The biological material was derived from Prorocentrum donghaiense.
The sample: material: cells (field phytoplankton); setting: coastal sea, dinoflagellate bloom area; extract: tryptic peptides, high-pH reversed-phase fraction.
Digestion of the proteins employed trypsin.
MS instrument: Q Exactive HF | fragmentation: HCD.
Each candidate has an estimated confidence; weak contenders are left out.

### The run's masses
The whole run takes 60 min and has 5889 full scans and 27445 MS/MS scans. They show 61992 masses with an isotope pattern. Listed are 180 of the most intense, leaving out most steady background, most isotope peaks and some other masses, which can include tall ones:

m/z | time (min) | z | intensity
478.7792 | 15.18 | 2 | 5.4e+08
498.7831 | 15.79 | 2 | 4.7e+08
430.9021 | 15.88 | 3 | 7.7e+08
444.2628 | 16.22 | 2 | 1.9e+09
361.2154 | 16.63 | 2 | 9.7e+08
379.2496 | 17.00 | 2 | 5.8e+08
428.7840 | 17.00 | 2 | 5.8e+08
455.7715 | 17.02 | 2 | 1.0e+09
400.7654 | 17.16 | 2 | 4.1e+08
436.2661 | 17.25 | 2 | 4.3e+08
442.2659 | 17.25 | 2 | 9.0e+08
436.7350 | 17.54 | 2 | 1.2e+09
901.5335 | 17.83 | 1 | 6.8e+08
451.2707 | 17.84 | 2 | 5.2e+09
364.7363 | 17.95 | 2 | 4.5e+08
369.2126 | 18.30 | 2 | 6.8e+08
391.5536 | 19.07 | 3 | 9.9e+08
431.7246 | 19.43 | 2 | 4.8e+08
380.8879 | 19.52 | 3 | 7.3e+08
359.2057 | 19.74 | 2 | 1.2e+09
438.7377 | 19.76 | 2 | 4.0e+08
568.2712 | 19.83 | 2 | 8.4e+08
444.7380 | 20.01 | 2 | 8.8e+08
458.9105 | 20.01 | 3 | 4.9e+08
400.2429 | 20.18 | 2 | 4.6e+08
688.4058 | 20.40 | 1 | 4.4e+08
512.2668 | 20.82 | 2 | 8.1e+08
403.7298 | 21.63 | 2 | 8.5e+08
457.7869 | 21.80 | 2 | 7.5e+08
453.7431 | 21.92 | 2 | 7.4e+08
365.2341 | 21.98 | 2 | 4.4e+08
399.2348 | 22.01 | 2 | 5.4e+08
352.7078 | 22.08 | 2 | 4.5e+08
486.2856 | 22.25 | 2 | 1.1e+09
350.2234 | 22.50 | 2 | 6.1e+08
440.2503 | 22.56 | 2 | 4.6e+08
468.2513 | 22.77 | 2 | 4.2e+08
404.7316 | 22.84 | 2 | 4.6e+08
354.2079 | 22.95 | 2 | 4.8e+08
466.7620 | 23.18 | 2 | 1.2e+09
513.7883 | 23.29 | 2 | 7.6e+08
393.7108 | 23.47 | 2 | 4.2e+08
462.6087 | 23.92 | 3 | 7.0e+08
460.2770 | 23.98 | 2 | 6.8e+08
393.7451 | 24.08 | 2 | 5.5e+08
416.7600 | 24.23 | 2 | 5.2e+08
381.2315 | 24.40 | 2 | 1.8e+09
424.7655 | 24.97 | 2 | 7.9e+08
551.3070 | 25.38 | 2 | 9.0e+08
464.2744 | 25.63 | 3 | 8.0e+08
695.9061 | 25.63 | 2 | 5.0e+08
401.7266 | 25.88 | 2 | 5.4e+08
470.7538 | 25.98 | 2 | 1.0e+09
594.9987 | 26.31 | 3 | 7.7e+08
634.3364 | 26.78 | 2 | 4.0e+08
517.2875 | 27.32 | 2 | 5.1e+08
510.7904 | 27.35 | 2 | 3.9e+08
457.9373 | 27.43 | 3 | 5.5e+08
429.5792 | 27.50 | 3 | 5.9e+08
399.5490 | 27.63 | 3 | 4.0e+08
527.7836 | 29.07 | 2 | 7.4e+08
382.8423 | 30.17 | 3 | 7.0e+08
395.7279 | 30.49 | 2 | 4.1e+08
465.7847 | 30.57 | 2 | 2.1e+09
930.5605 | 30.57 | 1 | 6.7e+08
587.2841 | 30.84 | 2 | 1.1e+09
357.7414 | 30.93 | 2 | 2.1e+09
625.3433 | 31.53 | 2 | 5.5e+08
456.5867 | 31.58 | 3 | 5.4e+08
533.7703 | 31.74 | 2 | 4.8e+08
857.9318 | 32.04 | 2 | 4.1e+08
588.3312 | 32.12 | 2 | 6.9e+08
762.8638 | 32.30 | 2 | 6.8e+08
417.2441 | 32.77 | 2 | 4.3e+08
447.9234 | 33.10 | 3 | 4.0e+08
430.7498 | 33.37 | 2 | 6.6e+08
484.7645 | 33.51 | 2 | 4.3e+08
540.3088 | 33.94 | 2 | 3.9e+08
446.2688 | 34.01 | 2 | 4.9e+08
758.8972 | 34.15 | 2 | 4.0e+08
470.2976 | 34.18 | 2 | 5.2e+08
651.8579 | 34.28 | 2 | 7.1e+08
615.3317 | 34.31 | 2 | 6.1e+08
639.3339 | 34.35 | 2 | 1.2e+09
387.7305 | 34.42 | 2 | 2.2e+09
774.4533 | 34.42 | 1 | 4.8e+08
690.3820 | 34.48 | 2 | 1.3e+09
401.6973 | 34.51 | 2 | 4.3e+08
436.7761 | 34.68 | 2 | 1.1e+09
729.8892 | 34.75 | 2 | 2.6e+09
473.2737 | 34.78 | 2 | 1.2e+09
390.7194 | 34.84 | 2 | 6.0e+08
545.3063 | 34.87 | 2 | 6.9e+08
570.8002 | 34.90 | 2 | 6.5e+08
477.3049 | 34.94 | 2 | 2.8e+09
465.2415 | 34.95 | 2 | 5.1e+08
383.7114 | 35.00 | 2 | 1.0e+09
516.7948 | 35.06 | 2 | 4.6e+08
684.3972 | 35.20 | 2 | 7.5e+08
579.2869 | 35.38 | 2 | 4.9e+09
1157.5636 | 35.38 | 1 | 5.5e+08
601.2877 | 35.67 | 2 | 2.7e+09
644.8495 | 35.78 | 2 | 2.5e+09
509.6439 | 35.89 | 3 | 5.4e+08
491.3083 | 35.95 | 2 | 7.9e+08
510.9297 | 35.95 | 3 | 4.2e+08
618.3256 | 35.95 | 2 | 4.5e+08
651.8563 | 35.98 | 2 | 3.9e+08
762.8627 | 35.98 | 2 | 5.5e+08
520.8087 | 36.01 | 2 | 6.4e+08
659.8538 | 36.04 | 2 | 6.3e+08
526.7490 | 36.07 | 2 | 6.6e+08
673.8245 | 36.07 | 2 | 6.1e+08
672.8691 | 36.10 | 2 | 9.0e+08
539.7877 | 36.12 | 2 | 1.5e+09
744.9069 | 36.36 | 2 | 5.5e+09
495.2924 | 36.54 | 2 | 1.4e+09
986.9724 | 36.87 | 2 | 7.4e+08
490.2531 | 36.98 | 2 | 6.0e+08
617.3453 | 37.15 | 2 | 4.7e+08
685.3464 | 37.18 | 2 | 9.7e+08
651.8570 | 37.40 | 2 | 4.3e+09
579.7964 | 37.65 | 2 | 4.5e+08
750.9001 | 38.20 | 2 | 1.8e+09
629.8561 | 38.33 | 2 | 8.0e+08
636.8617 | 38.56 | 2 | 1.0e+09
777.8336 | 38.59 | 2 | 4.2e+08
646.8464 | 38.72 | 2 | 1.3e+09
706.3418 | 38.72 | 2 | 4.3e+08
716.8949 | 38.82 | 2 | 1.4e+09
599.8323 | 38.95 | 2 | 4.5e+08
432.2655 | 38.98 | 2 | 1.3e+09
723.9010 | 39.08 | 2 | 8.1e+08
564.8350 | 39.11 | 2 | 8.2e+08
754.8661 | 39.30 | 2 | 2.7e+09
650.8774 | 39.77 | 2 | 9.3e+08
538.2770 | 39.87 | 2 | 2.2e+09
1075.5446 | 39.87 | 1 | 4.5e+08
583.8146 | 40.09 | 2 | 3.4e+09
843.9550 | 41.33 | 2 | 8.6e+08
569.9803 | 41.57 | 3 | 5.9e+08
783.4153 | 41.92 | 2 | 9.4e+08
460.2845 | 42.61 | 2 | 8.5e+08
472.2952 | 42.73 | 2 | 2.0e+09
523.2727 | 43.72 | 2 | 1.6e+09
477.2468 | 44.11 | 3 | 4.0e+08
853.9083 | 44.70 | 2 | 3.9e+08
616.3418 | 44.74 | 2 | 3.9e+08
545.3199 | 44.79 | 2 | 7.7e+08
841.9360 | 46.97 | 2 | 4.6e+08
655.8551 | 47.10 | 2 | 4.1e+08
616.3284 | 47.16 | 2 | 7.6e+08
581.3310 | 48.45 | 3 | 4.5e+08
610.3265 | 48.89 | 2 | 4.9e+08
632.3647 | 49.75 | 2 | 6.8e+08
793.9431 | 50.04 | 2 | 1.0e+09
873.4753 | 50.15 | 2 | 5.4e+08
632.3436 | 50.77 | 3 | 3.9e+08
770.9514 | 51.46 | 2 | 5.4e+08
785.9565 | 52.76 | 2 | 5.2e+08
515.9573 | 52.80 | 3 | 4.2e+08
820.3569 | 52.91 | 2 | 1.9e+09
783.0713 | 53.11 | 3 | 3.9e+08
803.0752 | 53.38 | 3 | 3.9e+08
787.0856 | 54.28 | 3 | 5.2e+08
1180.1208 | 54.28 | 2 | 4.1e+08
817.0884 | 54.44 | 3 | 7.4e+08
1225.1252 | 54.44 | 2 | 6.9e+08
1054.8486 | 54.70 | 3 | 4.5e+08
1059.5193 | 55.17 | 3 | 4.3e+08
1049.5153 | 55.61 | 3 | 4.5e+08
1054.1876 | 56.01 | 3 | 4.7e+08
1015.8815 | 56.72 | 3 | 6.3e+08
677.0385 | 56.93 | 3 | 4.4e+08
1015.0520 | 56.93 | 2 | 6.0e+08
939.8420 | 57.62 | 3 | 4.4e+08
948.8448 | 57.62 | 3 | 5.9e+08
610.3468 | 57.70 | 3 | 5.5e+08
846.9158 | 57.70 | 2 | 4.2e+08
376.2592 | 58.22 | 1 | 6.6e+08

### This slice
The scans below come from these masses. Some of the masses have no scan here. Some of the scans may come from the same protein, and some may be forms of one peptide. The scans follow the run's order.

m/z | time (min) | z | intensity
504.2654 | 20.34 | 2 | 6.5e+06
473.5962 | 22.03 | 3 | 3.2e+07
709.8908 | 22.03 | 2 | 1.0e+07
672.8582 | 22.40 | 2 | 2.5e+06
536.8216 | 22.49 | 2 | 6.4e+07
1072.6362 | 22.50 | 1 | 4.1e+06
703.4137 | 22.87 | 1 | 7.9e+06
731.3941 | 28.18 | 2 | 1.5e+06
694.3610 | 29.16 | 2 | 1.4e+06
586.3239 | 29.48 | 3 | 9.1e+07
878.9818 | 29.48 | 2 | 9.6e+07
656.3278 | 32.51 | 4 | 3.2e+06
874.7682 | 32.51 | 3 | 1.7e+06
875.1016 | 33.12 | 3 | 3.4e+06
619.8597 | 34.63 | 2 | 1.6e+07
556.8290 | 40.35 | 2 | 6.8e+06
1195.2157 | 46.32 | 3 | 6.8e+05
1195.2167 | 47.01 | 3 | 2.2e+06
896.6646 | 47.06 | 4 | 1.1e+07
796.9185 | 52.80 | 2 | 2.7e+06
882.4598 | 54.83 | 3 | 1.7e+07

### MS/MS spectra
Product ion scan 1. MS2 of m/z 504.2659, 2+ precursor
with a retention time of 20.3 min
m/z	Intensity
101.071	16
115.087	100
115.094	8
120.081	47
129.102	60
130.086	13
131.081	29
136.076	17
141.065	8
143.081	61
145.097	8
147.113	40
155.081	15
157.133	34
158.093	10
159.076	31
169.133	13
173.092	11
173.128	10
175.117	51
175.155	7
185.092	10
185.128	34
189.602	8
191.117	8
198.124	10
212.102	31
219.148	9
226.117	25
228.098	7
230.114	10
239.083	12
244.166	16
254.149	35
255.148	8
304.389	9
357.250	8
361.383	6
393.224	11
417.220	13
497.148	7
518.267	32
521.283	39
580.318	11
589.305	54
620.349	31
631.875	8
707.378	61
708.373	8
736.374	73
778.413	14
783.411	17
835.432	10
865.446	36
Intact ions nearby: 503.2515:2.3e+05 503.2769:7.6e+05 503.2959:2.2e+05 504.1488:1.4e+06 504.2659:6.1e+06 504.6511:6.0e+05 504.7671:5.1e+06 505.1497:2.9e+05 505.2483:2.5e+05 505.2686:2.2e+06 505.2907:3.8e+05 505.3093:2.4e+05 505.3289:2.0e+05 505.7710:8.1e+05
Peak identities: 175.117 (y1); 393.224 (y3); 521.283 (y4); 620.349 (y5); 707.378 (y6); 778.413 (y7); 865.446 (y8); 143.081 (b2); 230.114 (b3); 158.093 (y1-NH3); 212.102 (b3-H2O); 115.087 (a2); 101.071 (Imm-Q); 120.081 (Imm-F)
Top candidate: AASASVQFAR
Confidence in the match: 99%

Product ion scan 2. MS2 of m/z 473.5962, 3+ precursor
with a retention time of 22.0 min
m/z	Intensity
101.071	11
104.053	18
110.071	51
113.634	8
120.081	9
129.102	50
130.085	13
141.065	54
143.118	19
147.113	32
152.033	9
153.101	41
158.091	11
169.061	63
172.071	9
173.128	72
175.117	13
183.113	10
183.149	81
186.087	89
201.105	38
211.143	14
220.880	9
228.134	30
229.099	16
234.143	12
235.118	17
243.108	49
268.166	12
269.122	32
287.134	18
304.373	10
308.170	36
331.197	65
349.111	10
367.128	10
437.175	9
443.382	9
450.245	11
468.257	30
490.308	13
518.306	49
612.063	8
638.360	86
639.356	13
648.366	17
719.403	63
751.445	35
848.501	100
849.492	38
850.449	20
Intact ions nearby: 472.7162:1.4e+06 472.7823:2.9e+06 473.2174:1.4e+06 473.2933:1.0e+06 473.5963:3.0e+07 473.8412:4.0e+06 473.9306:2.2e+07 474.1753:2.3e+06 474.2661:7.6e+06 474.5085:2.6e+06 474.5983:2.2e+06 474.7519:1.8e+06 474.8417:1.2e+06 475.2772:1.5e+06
Peak identities: 147.113 (y1); 234.143 (y2); 331.197 (y3); 468.257 (y4); 638.360 (y6); 751.445 (y7); 848.501 (y8); 186.087 (b2); 243.108 (b3); 129.102 (y1-H2O); 130.085 (y1-NH3); 450.245 (y4-H2O); 169.061 (b2-NH3); 158.091 (a2); 172.071 (int(NG)); 183.149 (int(PI-CO)); 211.143 (int(PI)); 235.118 (int(HP)); 268.166 (int(PIG)); 269.122 (int(GQT-H2O)); 287.134 (int(GQT)); 308.170 (int(GIH)); 518.306 (int(PIGIH)); 101.071 (Imm-Q); 110.071 (Imm-H)
Top candidate: ANGQTVPIGIHPSK
Confidence in the match: 99%

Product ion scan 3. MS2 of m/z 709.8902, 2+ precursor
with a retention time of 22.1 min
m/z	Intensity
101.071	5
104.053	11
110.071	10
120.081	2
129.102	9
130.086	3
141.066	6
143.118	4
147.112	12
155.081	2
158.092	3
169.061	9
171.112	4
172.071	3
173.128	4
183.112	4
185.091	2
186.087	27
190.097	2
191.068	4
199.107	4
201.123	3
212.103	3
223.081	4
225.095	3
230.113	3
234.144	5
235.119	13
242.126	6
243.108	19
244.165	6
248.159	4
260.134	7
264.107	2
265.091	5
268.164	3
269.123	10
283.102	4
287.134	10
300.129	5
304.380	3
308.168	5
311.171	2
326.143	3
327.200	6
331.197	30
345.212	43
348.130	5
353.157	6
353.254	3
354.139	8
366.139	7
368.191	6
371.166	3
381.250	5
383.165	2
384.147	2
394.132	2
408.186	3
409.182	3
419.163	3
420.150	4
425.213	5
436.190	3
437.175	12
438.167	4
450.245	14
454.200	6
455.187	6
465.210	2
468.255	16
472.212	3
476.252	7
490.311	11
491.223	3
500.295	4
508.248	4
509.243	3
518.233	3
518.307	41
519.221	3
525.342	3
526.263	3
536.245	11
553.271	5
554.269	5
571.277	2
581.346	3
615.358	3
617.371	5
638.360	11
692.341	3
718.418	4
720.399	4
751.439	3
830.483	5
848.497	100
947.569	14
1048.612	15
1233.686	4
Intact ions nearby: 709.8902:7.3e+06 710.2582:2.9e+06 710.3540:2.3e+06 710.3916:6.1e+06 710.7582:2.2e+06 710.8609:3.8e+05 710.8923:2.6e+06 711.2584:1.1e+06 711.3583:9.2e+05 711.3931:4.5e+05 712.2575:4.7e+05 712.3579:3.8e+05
Same neutral mass as scan 2, in a different charge state and at about the same time. Shared peaks include that scan's b3, y1, y2, y3, y4, y6, y7 and y8.
Peak identities: 147.112 (y1); 234.144 (y2); 331.197 (y3); 468.255 (y4); 638.360 (y6); 751.439 (y7); 848.497 (y8); 947.569 (y9); 1048.612 (y10); 1233.686 (y12); 186.087 (b2); 243.108 (b3); 371.166 (b4); 472.212 (b5); 571.277 (b6); 129.102 (y1-H2O); 130.086 (y1-NH3); 450.245 (y4-H2O); 830.483 (y8-H2O); 169.061 (b2-NH3); 225.095 (b3-H2O); 353.157 (b4-H2O); 354.139 (b4-NH3); 454.200 (b5-H2O); 455.187 (b5-NH3); 553.271 (b6-H2O); 158.092 (a2); 143.118 (int(IG-CO)); 171.112 (int(IG)); 172.071 (int(NG)); 173.128 (int(TV-CO)); 183.112 (int(TV-H2O)); 185.091 (int(PS)); 201.123 (int(TV)); 212.103 (int(QT-H2O)); 230.113 (int(QT)); 235.119 (int(HP)); 268.164 (int(PIG)); 269.123 (int(GQT-H2O)); 287.134 (int(GQT)); 300.129 (int(NGQ)); 381.250 (int(PIGI)); 518.307 (int(PIGIH)); 615.358 (int(PIGIHP)); 101.071 (Imm-Q); 110.071 (Imm-H)
Top candidate: ANGQTVPIGIHPSK
Confidence in the match: 99%

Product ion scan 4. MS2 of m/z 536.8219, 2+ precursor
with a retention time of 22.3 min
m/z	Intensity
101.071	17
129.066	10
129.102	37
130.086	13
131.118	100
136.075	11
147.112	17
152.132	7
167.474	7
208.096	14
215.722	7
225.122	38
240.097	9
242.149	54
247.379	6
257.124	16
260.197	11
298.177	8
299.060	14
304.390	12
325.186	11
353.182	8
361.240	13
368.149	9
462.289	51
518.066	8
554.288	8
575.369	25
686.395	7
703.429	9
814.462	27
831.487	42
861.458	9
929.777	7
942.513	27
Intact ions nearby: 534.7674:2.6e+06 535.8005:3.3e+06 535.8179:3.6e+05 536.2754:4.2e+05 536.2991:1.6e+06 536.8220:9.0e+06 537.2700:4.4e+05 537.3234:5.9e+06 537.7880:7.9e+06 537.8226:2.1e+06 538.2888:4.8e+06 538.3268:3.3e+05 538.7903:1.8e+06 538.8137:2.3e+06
Peak identities: 147.112 (y1); 260.197 (y2); 361.240 (y3); 462.289 (y4); 575.369 (y5); 703.429 (y6); 831.487 (y7); 242.149 (b2); 129.102 (y1-H2O); 130.086 (y1-NH3); 686.395 (y6-NH3); 814.462 (y7-NH3); 942.513 (y8-NH3); 225.122 (b2-NH3); 353.182 (b3-NH3); 257.124 (int(QQ)); 101.071 (Imm-Q)
Top candidate: LQQQITTLK
Confidence in the match: 99%

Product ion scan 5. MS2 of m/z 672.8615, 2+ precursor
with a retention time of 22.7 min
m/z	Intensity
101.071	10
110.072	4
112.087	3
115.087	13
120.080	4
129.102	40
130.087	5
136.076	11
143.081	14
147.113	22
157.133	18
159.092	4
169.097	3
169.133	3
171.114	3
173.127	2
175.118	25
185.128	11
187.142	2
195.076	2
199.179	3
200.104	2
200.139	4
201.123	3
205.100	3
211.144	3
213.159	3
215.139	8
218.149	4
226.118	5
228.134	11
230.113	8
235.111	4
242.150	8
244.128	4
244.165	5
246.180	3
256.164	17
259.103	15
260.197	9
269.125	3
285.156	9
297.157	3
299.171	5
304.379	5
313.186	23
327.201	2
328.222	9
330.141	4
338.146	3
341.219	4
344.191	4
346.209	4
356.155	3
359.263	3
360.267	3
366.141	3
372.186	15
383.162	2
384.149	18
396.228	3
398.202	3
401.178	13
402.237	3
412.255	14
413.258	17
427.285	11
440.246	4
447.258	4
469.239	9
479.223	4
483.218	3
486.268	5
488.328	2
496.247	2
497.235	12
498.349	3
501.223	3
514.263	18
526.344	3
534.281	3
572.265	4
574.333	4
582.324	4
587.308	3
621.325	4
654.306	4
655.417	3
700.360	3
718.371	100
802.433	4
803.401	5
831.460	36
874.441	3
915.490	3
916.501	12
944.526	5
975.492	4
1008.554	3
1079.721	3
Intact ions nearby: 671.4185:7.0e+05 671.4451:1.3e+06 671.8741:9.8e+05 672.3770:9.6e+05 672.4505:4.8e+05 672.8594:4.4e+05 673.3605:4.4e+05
Peak identities: 147.113 (y1); 218.149 (y2); 346.209 (y4); 447.258 (y5); 534.281 (y6); 621.325 (y7); 718.371 (y8); 831.460 (y9); 944.526 (y10); 143.081 (b2); 230.113 (b3); 401.178 (b5); 514.263 (b6); 129.102 (y1-H2O); 130.087 (y1-NH3); 200.139 (y2-H2O); 201.123 (y2-NH3); 700.360 (y8-H2O); 269.125 (b4-H2O); 383.162 (b5-H2O); 384.149 (b5-NH3); 496.247 (b6-H2O); 497.235 (b6-NH3); 115.087 (a2); 486.268 (a6); 200.104 (int(GAA)); 259.103 (int(SGN)); 285.156 (int(GNI)); 330.141 (int(ASGN)); 341.219 (int(NII)); 372.186 (int(SGNI))
Top candidate: AASGNIIPSSTGAAK
Confidence in the match: 99%

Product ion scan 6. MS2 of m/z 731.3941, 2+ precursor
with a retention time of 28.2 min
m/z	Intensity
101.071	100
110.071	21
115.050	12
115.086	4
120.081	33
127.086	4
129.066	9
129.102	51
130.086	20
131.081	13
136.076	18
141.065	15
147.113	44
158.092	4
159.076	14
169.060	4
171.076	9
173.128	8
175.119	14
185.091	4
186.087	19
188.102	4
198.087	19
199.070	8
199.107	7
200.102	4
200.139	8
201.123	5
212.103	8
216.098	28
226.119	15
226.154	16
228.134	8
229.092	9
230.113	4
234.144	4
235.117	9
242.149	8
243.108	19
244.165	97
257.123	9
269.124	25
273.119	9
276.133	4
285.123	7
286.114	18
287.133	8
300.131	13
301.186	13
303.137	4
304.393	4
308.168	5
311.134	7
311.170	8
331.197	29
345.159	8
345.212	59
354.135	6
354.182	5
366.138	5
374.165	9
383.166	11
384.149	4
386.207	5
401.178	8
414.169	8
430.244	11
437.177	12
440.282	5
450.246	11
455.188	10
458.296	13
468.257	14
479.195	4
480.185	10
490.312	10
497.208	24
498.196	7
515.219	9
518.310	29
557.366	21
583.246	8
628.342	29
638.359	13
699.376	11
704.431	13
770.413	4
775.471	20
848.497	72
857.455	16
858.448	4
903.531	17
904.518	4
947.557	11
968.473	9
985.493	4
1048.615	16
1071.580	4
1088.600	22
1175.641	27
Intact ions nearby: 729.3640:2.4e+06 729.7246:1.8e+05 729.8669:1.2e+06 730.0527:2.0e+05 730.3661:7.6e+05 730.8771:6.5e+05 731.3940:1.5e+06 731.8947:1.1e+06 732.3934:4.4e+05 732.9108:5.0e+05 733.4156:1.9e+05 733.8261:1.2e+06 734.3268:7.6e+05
Relative to scan 2, the neutral mass is about 43.01 Da heavier. Recurring here: that scan's y1, y2, y3, y4, y6 and y8. Moved by the same mass: scan 2's b2 to 229.092, b3 to 286.114.
Peak identities: 147.113 (y1); 234.144 (y2); 331.197 (y3); 468.257 (y4); 638.359 (y6); 848.497 (y8); 947.557 (y9); 1048.615 (y10); 115.050 (b1); 229.092 (b2); 286.114 (b3); 414.169 (b4); 515.219 (b5); 129.102 (y1-H2O); 130.086 (y1-NH3); 450.246 (y4-H2O); 497.208 (b5-H2O); 498.196 (b5-NH3); 269.124 (int(GQT-H2O)); 287.133 (int(GQT)); 300.131 (int(NGQ)); 308.168 (int(GIH)); 401.178 (int(NGQT)); 518.310 (int(PIGIH)); 101.071 (Imm-Q); 110.071 (Imm-H)
Top candidate: [Carbamyl]-ANGQTVPIGIHPSK
Confidence in the match: 80%
Competing matches: something unlisted (20%)

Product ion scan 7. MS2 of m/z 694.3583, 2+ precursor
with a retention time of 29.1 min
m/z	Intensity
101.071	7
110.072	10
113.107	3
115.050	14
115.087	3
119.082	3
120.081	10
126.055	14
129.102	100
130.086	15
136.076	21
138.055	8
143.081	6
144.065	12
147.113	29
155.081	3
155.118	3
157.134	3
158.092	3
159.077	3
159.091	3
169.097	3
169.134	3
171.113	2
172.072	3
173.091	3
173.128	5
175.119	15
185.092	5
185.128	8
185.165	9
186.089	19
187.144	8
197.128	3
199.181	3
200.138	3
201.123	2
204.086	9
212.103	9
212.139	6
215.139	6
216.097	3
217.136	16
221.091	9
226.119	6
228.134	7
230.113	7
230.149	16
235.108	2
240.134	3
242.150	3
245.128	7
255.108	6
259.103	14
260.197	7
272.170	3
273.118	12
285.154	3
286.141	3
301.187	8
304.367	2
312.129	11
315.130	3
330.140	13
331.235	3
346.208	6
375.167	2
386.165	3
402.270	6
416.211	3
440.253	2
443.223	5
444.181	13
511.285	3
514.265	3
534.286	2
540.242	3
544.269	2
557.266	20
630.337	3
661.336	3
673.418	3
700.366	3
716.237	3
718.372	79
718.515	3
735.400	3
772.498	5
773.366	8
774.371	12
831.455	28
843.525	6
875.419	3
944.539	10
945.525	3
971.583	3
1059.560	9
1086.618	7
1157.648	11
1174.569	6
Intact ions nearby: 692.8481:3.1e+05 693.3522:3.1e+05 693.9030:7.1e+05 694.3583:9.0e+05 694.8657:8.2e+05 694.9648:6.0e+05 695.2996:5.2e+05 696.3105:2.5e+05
Compared with scan 5, this peptide measures about 42.99 Da heavier. The peaks in common include scan 5's y1, y4, y6, y8, y9 and y10. Shifted by that mass: that scan's b5 to 444.181, b6 to 557.266.
Peak identities: 147.113 (y1); 346.208 (y4); 534.286 (y6); 718.372 (y8); 831.455 (y9); 944.539 (y10); 115.050 (b1); 186.089 (b2); 273.118 (b3); 330.140 (b4); 444.181 (b5); 557.266 (b6); 129.102 (y1-H2O); 130.086 (y1-NH3); 200.138 (y2-H2O); 201.123 (y2-NH3); 700.366 (y8-H2O); 255.108 (b3-H2O); 312.129 (b4-H2O); 540.242 (b6-NH3); 158.092 (a2); 212.103 (int(TGA-H2O)); 216.097 (int(ASG)); 230.113 (int(TGA)); 259.103 (int(SGN)); 285.154 (int(GNI))
Top candidate: [Carbamyl]-AASGNIIPSSTGAAK
Confidence in the match: 90%

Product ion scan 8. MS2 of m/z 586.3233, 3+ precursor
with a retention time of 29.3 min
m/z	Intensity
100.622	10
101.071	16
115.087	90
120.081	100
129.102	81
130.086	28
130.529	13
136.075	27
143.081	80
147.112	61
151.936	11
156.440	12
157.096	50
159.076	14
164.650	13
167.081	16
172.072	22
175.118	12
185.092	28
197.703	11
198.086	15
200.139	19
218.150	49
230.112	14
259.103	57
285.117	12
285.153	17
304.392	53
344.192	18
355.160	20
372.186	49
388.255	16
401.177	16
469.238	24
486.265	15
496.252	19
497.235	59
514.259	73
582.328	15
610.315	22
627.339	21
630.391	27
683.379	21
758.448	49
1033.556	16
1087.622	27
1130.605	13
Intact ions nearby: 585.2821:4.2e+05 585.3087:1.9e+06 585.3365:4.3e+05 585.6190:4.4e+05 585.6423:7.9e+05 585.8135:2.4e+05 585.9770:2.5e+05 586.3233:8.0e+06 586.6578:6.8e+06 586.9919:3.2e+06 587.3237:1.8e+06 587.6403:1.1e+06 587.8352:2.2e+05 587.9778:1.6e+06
Compared with scan 5, the neutral mass is about 412.24 Da heavier. The peaks in common include scan 5's b2, b3, b5, b6, y1 and y2. Shifted by that mass: scan 5's y4 to 758.448 (y8 here), y7 to 1033.556 (y11 here), y8 to 1130.605 (y12 here).
Peak identities: 147.112 (y1); 218.150 (y2); 388.255 (y4); 630.391 (y6); 758.448 (y8); 1033.556 (y11); 1130.605 (y12); 143.081 (b2); 230.112 (b3); 401.177 (b5); 514.259 (b6); 627.339 (b7); 129.102 (y1-H2O); 130.086 (y1-NH3); 200.139 (y2-H2O); 496.252 (b6-H2O); 497.235 (b6-NH3); 610.315 (b7-NH3); 115.087 (a2); 486.265 (a6); 157.096 (int(PS-CO)); 159.076 (int(AS)); 167.081 (int(PS-H2O)); 172.072 (int(GN)); 185.092 (int(PS)); 259.103 (int(SGN)); 285.153 (int(GNI)); 372.186 (int(SGNI))
Top candidate: AASGNIIPSSTGAAK[Carbamyl]AVAK
Confidence in the match: 90%

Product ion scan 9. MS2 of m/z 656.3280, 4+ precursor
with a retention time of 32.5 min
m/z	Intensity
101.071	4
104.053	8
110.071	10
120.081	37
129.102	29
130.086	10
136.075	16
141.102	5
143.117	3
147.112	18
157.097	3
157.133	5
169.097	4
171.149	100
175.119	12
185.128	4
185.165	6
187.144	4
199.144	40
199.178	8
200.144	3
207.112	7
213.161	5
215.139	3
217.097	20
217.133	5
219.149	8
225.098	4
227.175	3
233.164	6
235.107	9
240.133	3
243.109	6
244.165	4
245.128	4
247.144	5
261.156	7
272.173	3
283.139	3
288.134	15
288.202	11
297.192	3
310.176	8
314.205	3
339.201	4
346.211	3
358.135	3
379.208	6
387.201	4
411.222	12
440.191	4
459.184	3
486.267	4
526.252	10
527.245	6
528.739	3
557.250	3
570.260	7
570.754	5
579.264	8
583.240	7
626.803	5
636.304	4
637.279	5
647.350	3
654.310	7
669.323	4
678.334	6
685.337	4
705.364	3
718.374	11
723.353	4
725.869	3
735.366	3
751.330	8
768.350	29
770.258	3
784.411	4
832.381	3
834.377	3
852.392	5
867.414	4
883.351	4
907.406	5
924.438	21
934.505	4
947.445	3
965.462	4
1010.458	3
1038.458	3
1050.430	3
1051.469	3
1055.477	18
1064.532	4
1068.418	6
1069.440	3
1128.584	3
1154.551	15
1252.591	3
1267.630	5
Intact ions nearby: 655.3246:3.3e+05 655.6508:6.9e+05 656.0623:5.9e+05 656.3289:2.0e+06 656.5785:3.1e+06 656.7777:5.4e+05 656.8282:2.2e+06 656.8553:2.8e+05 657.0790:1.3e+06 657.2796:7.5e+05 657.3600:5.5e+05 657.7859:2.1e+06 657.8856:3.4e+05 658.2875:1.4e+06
Peak identities: 147.112 (y1); 310.176 (y2); 411.222 (y3); 526.252 (y4); 654.310 (y5); 768.350 (y6); 867.414 (y7); 924.438 (y8); 1055.477 (y9); 1154.551 (y10); 1267.630 (y11); 199.144 (b2); 346.211 (b3); 678.334 (b13++); 784.411 (b15++); 129.102 (y1-H2O); 130.086 (y1-NH3); 636.304 (y5-H2O); 637.279 (y5-NH3); 751.330 (y6-NH3); 907.406 (y8-NH3); 1038.458 (y9-NH3); 486.267 (b5-H2O); 669.323 (b13-H2O++); 725.869 (b14-H2O++); 171.149 (a2); 141.102 (int(AP-CO)); 157.097 (int(GV)); 169.097 (int(AP)); 185.165 (int(IV-CO)); 187.144 (int(TI-CO)); 207.112 (int(FS-CO)); 213.161 (int(IV)); 215.139 (int(TI)); 217.097 (int(FS-H2O)); 219.149 (int(VF-CO)); 225.098 (int(SH)); 235.107 (int(FS)); 240.133 (int(APA)); 243.109 (int(NQ)); 247.144 (int(VF)); 297.192 (int(PAK)); 314.205 (int(TIV)); 358.135 (int(NQD)); 459.184 (int(NQDT)); 527.245 (int(PAKDD)); 101.071 (Imm-Q); 104.053 (Imm-M); 110.071 (Imm-H); 120.081 (Imm-F); 136.075 (Imm-Y)
Top candidate: VVFSAPAKDDSHTIVMGVNQDTYK
Confidence in the match: 99%

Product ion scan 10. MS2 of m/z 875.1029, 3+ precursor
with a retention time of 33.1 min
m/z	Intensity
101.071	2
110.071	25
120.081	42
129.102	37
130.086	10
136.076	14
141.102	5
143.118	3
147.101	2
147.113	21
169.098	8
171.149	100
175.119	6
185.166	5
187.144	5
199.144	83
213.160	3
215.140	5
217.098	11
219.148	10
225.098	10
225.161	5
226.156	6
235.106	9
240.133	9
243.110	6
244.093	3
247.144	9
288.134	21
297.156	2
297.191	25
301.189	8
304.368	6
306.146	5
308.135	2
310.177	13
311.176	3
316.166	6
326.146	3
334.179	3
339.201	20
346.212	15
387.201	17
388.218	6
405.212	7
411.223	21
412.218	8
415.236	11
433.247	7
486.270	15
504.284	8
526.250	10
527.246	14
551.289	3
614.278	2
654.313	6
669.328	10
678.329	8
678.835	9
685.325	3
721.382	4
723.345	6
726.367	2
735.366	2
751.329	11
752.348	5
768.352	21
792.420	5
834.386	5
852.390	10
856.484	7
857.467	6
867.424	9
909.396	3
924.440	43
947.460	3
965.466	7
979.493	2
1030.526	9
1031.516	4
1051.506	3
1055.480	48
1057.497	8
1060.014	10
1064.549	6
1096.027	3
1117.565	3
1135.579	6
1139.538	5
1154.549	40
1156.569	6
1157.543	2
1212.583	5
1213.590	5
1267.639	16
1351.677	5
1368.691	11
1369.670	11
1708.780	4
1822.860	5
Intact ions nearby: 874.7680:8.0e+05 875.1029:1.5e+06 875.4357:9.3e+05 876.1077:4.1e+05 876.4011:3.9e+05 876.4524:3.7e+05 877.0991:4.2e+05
Peak identities: 147.113 (y1); 310.177 (y2); 411.223 (y3); 526.250 (y4); 654.313 (y5); 768.352 (y6); 867.424 (y7); 924.440 (y8); 1055.480 (y9); 1154.549 (y10); 1267.639 (y11); 1368.691 (y12); 1822.860 (y16); 1060.014 (y19++); 1212.583 (y22++); 199.144 (b2); 346.212 (b3); 433.247 (b4); 504.284 (b5); 1030.526 (b10); 1117.565 (b11); 678.329 (b13++); 129.102 (y1-H2O); 130.086 (y1-NH3); 751.329 (y6-NH3); 1351.677 (y12-NH3); 1051.506 (y19-NH3++); 415.236 (b4-H2O); 486.270 (b5-H2O); 669.328 (b13-H2O++); 726.367 (b14-NH3++); 171.149 (a2); 141.102 (int(AP-CO)); 169.098 (int(AP)); 185.166 (int(IV-CO)); 187.144 (int(TI-CO)); 213.160 (int(IV)); 215.140 (int(TI)); 217.098 (int(FS-H2O)); 219.148 (int(VF-CO)); 225.098 (int(SH)); 235.106 (int(FS)); 240.133 (int(APA)); 243.110 (int(NQ)); 244.093 (int(QD)); 247.144 (int(VF)); 288.134 (int(FSA-H2O)); 297.191 (int(PAK)); 306.146 (int(FSA)); 308.135 (int(SHT-H2O)); 316.166 (int(VFS-H2O)); 326.146 (int(SHT)); 334.179 (int(VFS)); 405.212 (int(VFSA)); 412.218 (int(PAKD)); 527.246 (int(PAKDD)); 614.278 (int(PAKDDS)); 101.071 (Imm-Q); 110.071 (Imm-H); 120.081 (Imm-F); 136.076 (Imm-Y); 678.835 (b13++ isotope)
Top candidate: VVFSAPAKDDSHTIVMGVNQDTYK as its M+1 isotope
Confidence in the match: 99%

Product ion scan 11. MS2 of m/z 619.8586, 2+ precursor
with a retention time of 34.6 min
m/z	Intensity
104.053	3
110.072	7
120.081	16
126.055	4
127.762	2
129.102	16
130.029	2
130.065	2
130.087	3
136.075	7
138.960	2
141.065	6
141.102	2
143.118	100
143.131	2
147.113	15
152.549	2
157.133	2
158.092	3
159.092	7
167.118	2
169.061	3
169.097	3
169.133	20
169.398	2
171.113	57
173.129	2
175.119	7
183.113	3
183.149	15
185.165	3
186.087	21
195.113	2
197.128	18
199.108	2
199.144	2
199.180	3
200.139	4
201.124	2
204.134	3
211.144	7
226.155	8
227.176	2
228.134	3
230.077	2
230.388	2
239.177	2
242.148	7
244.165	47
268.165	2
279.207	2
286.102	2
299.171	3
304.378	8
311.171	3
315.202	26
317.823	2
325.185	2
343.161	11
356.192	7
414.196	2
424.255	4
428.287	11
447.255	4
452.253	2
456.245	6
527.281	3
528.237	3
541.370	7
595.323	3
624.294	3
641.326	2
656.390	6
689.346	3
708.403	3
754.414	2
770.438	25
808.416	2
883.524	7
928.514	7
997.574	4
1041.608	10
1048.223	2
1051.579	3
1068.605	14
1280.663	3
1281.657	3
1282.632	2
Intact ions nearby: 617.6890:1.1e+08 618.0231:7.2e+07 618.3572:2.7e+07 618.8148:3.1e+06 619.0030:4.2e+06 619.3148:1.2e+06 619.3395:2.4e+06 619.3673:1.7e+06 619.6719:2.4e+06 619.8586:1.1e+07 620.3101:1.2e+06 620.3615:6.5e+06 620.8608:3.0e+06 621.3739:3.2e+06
Peak identities: -
Top candidate: not identified

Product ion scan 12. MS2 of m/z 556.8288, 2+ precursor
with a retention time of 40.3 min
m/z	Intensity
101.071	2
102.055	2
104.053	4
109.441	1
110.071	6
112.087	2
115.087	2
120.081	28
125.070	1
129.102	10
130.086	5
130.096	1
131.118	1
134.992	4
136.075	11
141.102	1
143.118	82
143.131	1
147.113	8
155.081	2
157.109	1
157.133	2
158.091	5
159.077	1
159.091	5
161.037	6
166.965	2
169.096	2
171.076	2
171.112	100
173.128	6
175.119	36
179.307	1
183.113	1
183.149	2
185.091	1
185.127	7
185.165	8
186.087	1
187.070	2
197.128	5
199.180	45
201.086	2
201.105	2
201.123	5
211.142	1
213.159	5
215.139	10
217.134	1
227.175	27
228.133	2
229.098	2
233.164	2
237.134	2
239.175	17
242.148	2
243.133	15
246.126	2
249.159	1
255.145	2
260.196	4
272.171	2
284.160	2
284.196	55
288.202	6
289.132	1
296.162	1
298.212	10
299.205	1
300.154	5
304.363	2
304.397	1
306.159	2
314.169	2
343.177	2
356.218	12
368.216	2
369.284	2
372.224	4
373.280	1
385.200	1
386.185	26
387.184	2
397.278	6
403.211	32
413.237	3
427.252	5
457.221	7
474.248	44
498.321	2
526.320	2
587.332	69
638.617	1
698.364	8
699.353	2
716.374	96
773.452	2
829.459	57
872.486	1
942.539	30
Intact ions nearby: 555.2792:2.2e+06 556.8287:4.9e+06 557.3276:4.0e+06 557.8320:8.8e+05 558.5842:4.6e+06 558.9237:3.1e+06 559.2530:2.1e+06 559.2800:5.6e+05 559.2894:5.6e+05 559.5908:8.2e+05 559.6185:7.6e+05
Peak identities: 175.119 (y1); 306.159 (y2); 403.211 (y3); 474.248 (y4); 587.332 (y5); 716.374 (y6); 829.459 (y7); 942.539 (y8); 171.112 (b2); 284.196 (b3); 397.278 (b4); 526.320 (b5); 157.109 (y1-H2O); 158.091 (y1-NH3); 289.132 (y2-NH3); 385.200 (y3-H2O); 386.185 (y3-NH3); 457.221 (y4-NH3); 698.364 (y6-H2O); 699.353 (y6-NH3); 143.118 (a2); 369.284 (a4); 141.102 (int(AP-CO)); 157.133 (int(IA-CO)); 169.096 (int(AP)); 185.127 (int(IA)); 185.165 (int(VL-CO)); 199.180 (int(LL-CO)); 201.105 (int(PM-CO)); 213.159 (int(VL)); 215.139 (int(LE-CO)); 227.175 (int(LL)); 229.098 (int(PM)); 243.133 (int(LE)); 296.162 (int(EIA-H2O)); 314.169 (int(EIA)); 356.218 (int(LLE)); 427.252 (int(LEIA)); 102.055 (Imm-E); 104.053 (Imm-M); 112.087 (Imm-R-NH3)
Top candidate: AVLLEIAPMR
Confidence in the match: 99%

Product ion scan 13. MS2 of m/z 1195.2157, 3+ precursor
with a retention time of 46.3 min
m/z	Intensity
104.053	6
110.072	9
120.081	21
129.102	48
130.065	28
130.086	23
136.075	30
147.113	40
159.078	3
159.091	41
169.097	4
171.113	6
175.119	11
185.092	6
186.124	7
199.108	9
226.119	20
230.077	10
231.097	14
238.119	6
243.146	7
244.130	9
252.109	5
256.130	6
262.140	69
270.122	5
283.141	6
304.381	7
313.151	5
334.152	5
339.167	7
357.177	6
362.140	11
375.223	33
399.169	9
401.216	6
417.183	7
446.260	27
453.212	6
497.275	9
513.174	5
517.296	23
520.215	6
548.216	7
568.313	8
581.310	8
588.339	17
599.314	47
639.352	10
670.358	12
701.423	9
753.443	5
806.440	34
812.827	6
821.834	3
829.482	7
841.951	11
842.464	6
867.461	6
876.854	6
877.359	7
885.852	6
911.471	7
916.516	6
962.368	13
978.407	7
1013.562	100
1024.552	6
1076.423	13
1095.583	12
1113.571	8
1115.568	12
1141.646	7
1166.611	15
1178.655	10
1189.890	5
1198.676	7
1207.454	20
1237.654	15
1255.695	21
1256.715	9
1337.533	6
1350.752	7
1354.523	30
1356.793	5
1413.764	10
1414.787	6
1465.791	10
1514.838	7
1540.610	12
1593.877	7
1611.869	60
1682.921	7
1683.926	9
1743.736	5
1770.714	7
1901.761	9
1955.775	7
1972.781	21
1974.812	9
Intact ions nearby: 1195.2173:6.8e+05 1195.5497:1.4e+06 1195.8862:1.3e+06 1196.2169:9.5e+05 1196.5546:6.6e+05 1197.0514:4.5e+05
Peak identities: 147.113 (y1); 262.140 (y2); 375.223 (y3); 446.260 (y4); 517.296 (y5); 588.339 (y6); 701.423 (y7); 829.482 (y9); 916.516 (y10); 1013.562 (y11); 1141.646 (y12); 1198.676 (y13); 1255.695 (y14); 1413.764 (y16); 1514.838 (y17); 1611.869 (y18); 806.440 (y18++); 1682.921 (y19); 841.951 (y19++); 1115.568 (y23++); 230.077 (b2); 548.216 (b6); 962.368 (b9); 1076.423 (b10); 1207.454 (b11); 1354.523 (b12); 1540.610 (b13); 1770.714 (b15); 885.852 (b15++); 1901.761 (b16); 1972.781 (b17); 129.102 (y1-H2O); 130.086 (y1-NH3); 244.130 (y2-H2O); 670.358 (y15-NH3++); 1593.877 (y18-H2O); 812.827 (b14-NH3++); 876.854 (b15-H2O++); 1955.775 (b17-NH3); 520.215 (a6); 159.078 (int(TG)); 169.097 (int(AP)); 171.113 (int(PT-CO)); 185.092 (int(PS)); 186.124 (int(GK)); 199.108 (int(PT)); 231.097 (int(TE)); 238.119 (int(PTG-H2O)); 243.146 (int(GGK)); 252.109 (int(NH)); 256.130 (int(PTG)); 313.151 (int(PSGA)); 334.152 (int(FW)); 357.177 (int(PTGT)); 362.140 (int(TEM)); 497.275 (int(PSGALA)); 104.053 (Imm-M); 110.072 (Imm-H); 120.081 (Imm-F); 136.075 (Imm-Y); 159.091 (Imm-W); 877.359 (b15-H2O++ isotope); 1683.926 (y19 isotope)
Top candidate: NN[Deamidated]GGGFYNHNMFWTEMAPTGTGGKPSGALAAAIDK
Confidence in the match: 85%
Competing matches: N[Deamidated]NGGGFYNHNMFWTEMAPTGTGGKPSGALAAAIDK (10%)

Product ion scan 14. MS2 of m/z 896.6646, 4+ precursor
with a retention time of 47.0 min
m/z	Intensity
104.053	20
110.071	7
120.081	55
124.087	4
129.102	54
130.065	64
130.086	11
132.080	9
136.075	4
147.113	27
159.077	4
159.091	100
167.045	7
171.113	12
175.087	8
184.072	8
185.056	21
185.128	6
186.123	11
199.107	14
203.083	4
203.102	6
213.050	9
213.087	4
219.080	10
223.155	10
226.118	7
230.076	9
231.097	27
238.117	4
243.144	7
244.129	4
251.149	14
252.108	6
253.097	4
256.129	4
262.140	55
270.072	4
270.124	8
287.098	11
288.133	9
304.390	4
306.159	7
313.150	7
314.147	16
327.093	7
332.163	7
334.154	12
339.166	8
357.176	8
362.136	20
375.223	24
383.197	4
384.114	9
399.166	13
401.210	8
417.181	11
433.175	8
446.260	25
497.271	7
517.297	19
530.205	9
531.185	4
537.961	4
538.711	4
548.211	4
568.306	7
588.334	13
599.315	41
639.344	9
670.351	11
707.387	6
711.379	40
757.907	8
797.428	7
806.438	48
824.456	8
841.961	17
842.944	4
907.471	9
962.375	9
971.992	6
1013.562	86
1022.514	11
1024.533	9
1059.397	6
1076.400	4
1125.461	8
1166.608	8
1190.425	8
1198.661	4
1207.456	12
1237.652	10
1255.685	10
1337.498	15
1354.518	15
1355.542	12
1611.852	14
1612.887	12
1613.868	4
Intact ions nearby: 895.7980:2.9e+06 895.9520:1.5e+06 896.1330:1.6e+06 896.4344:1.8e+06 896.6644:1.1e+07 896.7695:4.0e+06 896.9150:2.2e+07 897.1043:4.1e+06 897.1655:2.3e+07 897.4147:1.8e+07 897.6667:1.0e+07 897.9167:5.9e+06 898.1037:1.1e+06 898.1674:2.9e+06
Same neutral mass as scan 13, at another charge. Shared peaks include that scan's y4, y5, y6, y11, y14, y18, y18++ and y19++.
Peak identities: 147.113 (y1); 262.140 (y2); 375.223 (y3); 446.260 (y4); 517.297 (y5); 588.334 (y6); 1013.562 (y11); 1255.685 (y14); 707.387 (y16++); 757.907 (y17++); 1611.852 (y18); 806.438 (y18++); 537.961 (y18+++); 841.961 (y19++); 907.471 (y20++); 971.992 (y21++); 1022.514 (y22++); 230.076 (b2); 287.098 (b3); 548.211 (b6); 962.375 (b9); 538.711 (b10++); 1207.456 (b11); 1354.518 (b12); 129.102 (y1-H2O); 130.086 (y1-NH3); 244.129 (y2-H2O); 797.428 (y18-H2O++); 213.050 (b2-NH3); 270.072 (b3-NH3); 327.093 (b4-NH3); 384.114 (b5-NH3); 530.205 (b6-H2O); 531.185 (b6-NH3); 1059.397 (b10-NH3); 1190.425 (b11-NH3); 1337.498 (b12-NH3); 159.077 (int(TG)); 171.113 (int(PT-CO)); 185.128 (int(AL)); 186.123 (int(GK)); 199.107 (int(PT)); 203.083 (int(MA)); 203.102 (int(TE-CO)); 213.087 (int(TE-H2O)); 231.097 (int(TE)); 238.117 (int(PTG-H2O)); 243.144 (int(GGK)); 252.108 (int(NH)); 256.129 (int(PTG)); 270.124 (int(WT-H2O)); 288.133 (int(WT)); 306.159 (int(FW-CO)); 313.150 (int(PSGA)); 334.154 (int(FW)); 357.176 (int(PTGT)); 362.136 (int(TEM)); 433.175 (int(TEMA)); 497.271 (int(PSGALA)); 104.053 (Imm-M); 110.071 (Imm-H); 120.081 (Imm-F); 136.075 (Imm-Y); 159.091 (Imm-W)
Top candidate: NN[Deamidated]GGGFYNHNMFWTEMAPTGTGGKPSGALAAAIDK
Confidence in the match: 98%

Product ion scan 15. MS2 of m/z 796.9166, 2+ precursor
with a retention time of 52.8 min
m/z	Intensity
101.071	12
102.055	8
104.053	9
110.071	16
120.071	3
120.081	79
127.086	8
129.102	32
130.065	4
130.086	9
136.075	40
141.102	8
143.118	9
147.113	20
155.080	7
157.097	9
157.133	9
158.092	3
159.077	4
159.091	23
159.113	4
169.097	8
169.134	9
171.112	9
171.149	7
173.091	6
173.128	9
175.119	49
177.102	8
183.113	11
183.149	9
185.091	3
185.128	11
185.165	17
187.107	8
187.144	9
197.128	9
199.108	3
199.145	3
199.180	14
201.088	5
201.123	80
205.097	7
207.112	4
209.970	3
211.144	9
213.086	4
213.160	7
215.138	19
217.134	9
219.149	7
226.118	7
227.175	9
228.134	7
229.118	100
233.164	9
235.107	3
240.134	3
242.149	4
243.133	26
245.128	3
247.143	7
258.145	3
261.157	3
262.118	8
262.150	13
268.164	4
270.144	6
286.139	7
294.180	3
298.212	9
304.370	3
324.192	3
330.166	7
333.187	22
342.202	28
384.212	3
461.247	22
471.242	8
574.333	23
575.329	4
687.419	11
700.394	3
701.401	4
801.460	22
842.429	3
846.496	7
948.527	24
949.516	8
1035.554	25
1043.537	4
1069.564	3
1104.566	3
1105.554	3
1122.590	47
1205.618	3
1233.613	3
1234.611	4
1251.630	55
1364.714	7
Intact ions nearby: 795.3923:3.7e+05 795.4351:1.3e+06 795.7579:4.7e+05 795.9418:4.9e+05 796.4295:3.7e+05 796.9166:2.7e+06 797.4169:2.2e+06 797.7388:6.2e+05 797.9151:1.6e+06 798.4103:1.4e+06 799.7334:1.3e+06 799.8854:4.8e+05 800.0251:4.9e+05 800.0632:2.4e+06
Peak identities: 175.119 (y1); 262.150 (y2); 333.187 (y3); 461.247 (y4); 574.333 (y5); 687.419 (y6); 801.460 (y7); 948.527 (y8); 1035.554 (y9); 1122.590 (y10); 1251.630 (y11); 1364.714 (y12); 229.118 (b2); 342.202 (b3); 471.242 (b4); 158.092 (y1-NH3); 245.128 (y2-NH3); 1104.566 (y10-H2O); 1105.554 (y10-NH3); 1233.613 (y11-H2O); 1234.611 (y11-NH3); 324.192 (b3-H2O); 201.123 (a2); 159.077 (int(AS)); 199.180 (int(LI-CO)); 207.112 (int(SF-CO)); 215.138 (int(IE-CO)); 227.175 (int(LI)); 228.134 (int(NL)); 235.107 (int(SF)); 242.149 (int(LQ)); 243.133 (int(IE)); 262.118 (int(FN)); 330.166 (int(IES)); 101.071 (Imm-Q); 102.055 (Imm-E); 120.081 (Imm-F)
Top candidate: DLIESSFNLLQASR
Confidence in the match: 99%

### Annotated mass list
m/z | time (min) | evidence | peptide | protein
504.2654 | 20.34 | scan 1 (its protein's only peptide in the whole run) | AASASVQFAR | Uncharacterized protein (A0ABN9TPE9) (rests on one peptide)
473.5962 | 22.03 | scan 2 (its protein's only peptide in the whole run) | ANGQTVPIGIHPSK | KOW domain-containing protein (A0ABN9X8L5) (rests on one peptide)
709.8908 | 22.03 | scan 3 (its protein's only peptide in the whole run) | ANGQTVPIGIHPSK | KOW domain-containing protein (A0ABN9X8L5) (rests on one peptide)
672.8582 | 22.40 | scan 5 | AASGNIIPSSTGAAK | GAPDH
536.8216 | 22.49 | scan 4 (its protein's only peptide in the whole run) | LQQQITTLK | Cilia- and flagella-associated protein 157 (A0ABN9XXB8) (rests on one peptide)
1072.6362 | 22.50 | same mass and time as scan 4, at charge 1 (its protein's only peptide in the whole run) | LQQQITTLK | Cilia- and flagella-associated protein 157 (A0ABN9XXB8) (rests on one peptide)
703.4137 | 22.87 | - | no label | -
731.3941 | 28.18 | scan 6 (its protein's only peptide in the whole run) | [Carbamyl]-ANGQTVPIGIHPSK (uncertain) | KOW domain-containing protein (A0ABN9X8L5), if the peptide is right (rests on one peptide)
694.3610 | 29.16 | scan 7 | [Carbamyl]-AASGNIIPSSTGAAK | GAPDH
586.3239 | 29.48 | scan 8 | AASGNIIPSSTGAAK[Carbamyl]AVAK | GAPDH
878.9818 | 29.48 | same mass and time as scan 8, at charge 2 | AASGNIIPSSTGAAK[Carbamyl]AVAK | GAPDH
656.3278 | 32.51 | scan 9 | VVFSAPAKDDSHTIVMGVNQDTYK | GAPDH
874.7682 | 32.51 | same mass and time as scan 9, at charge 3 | VVFSAPAKDDSHTIVMGVNQDTYK | GAPDH
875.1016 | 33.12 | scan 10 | VVFSAPAKDDSHTIVMGVNQDTYK as its M+1 isotope | GAPDH
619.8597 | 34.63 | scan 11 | no label | -
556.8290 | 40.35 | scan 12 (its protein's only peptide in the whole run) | AVLLEIAPMR | Uncharacterized protein (A0ABN9W3M9) (rests on one peptide)
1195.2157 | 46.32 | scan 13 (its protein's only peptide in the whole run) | NN[Deamidated]GGGFYNHNMFWTEMAPTGTGGKPSGALAAAIDK (site uncertain) | Superoxide dismutase [Fe] (A0ABN9XBY3) (rests on one peptide)
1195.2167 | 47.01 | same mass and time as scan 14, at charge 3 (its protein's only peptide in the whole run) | NN[Deamidated]GGGFYNHNMFWTEMAPTGTGGKPSGALAAAIDK | Superoxide dismutase [Fe] (A0ABN9XBY3) (rests on one peptide)
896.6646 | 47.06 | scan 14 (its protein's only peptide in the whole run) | NN[Deamidated]GGGFYNHNMFWTEMAPTGTGGKPSGALAAAIDK | Superoxide dismutase [Fe] (A0ABN9XBY3) (rests on one peptide)
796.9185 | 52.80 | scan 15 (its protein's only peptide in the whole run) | DLIESSFNLLQASR | 4-hydroxy-3-methylbut-2-en-1-yl diphosphate synthase (A0ABN9XET0) (rests on one peptide)
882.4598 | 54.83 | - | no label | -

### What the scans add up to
- Scans 5, 7, 8, 9 and 10: 3 peptides of Glyceraldehyde-3-phosphate dehydrogenase (GAPDH, T2B2L6, Prorocentrum donghaiense). These scans cover residues 98-121 and 181-199 of its 317 residues.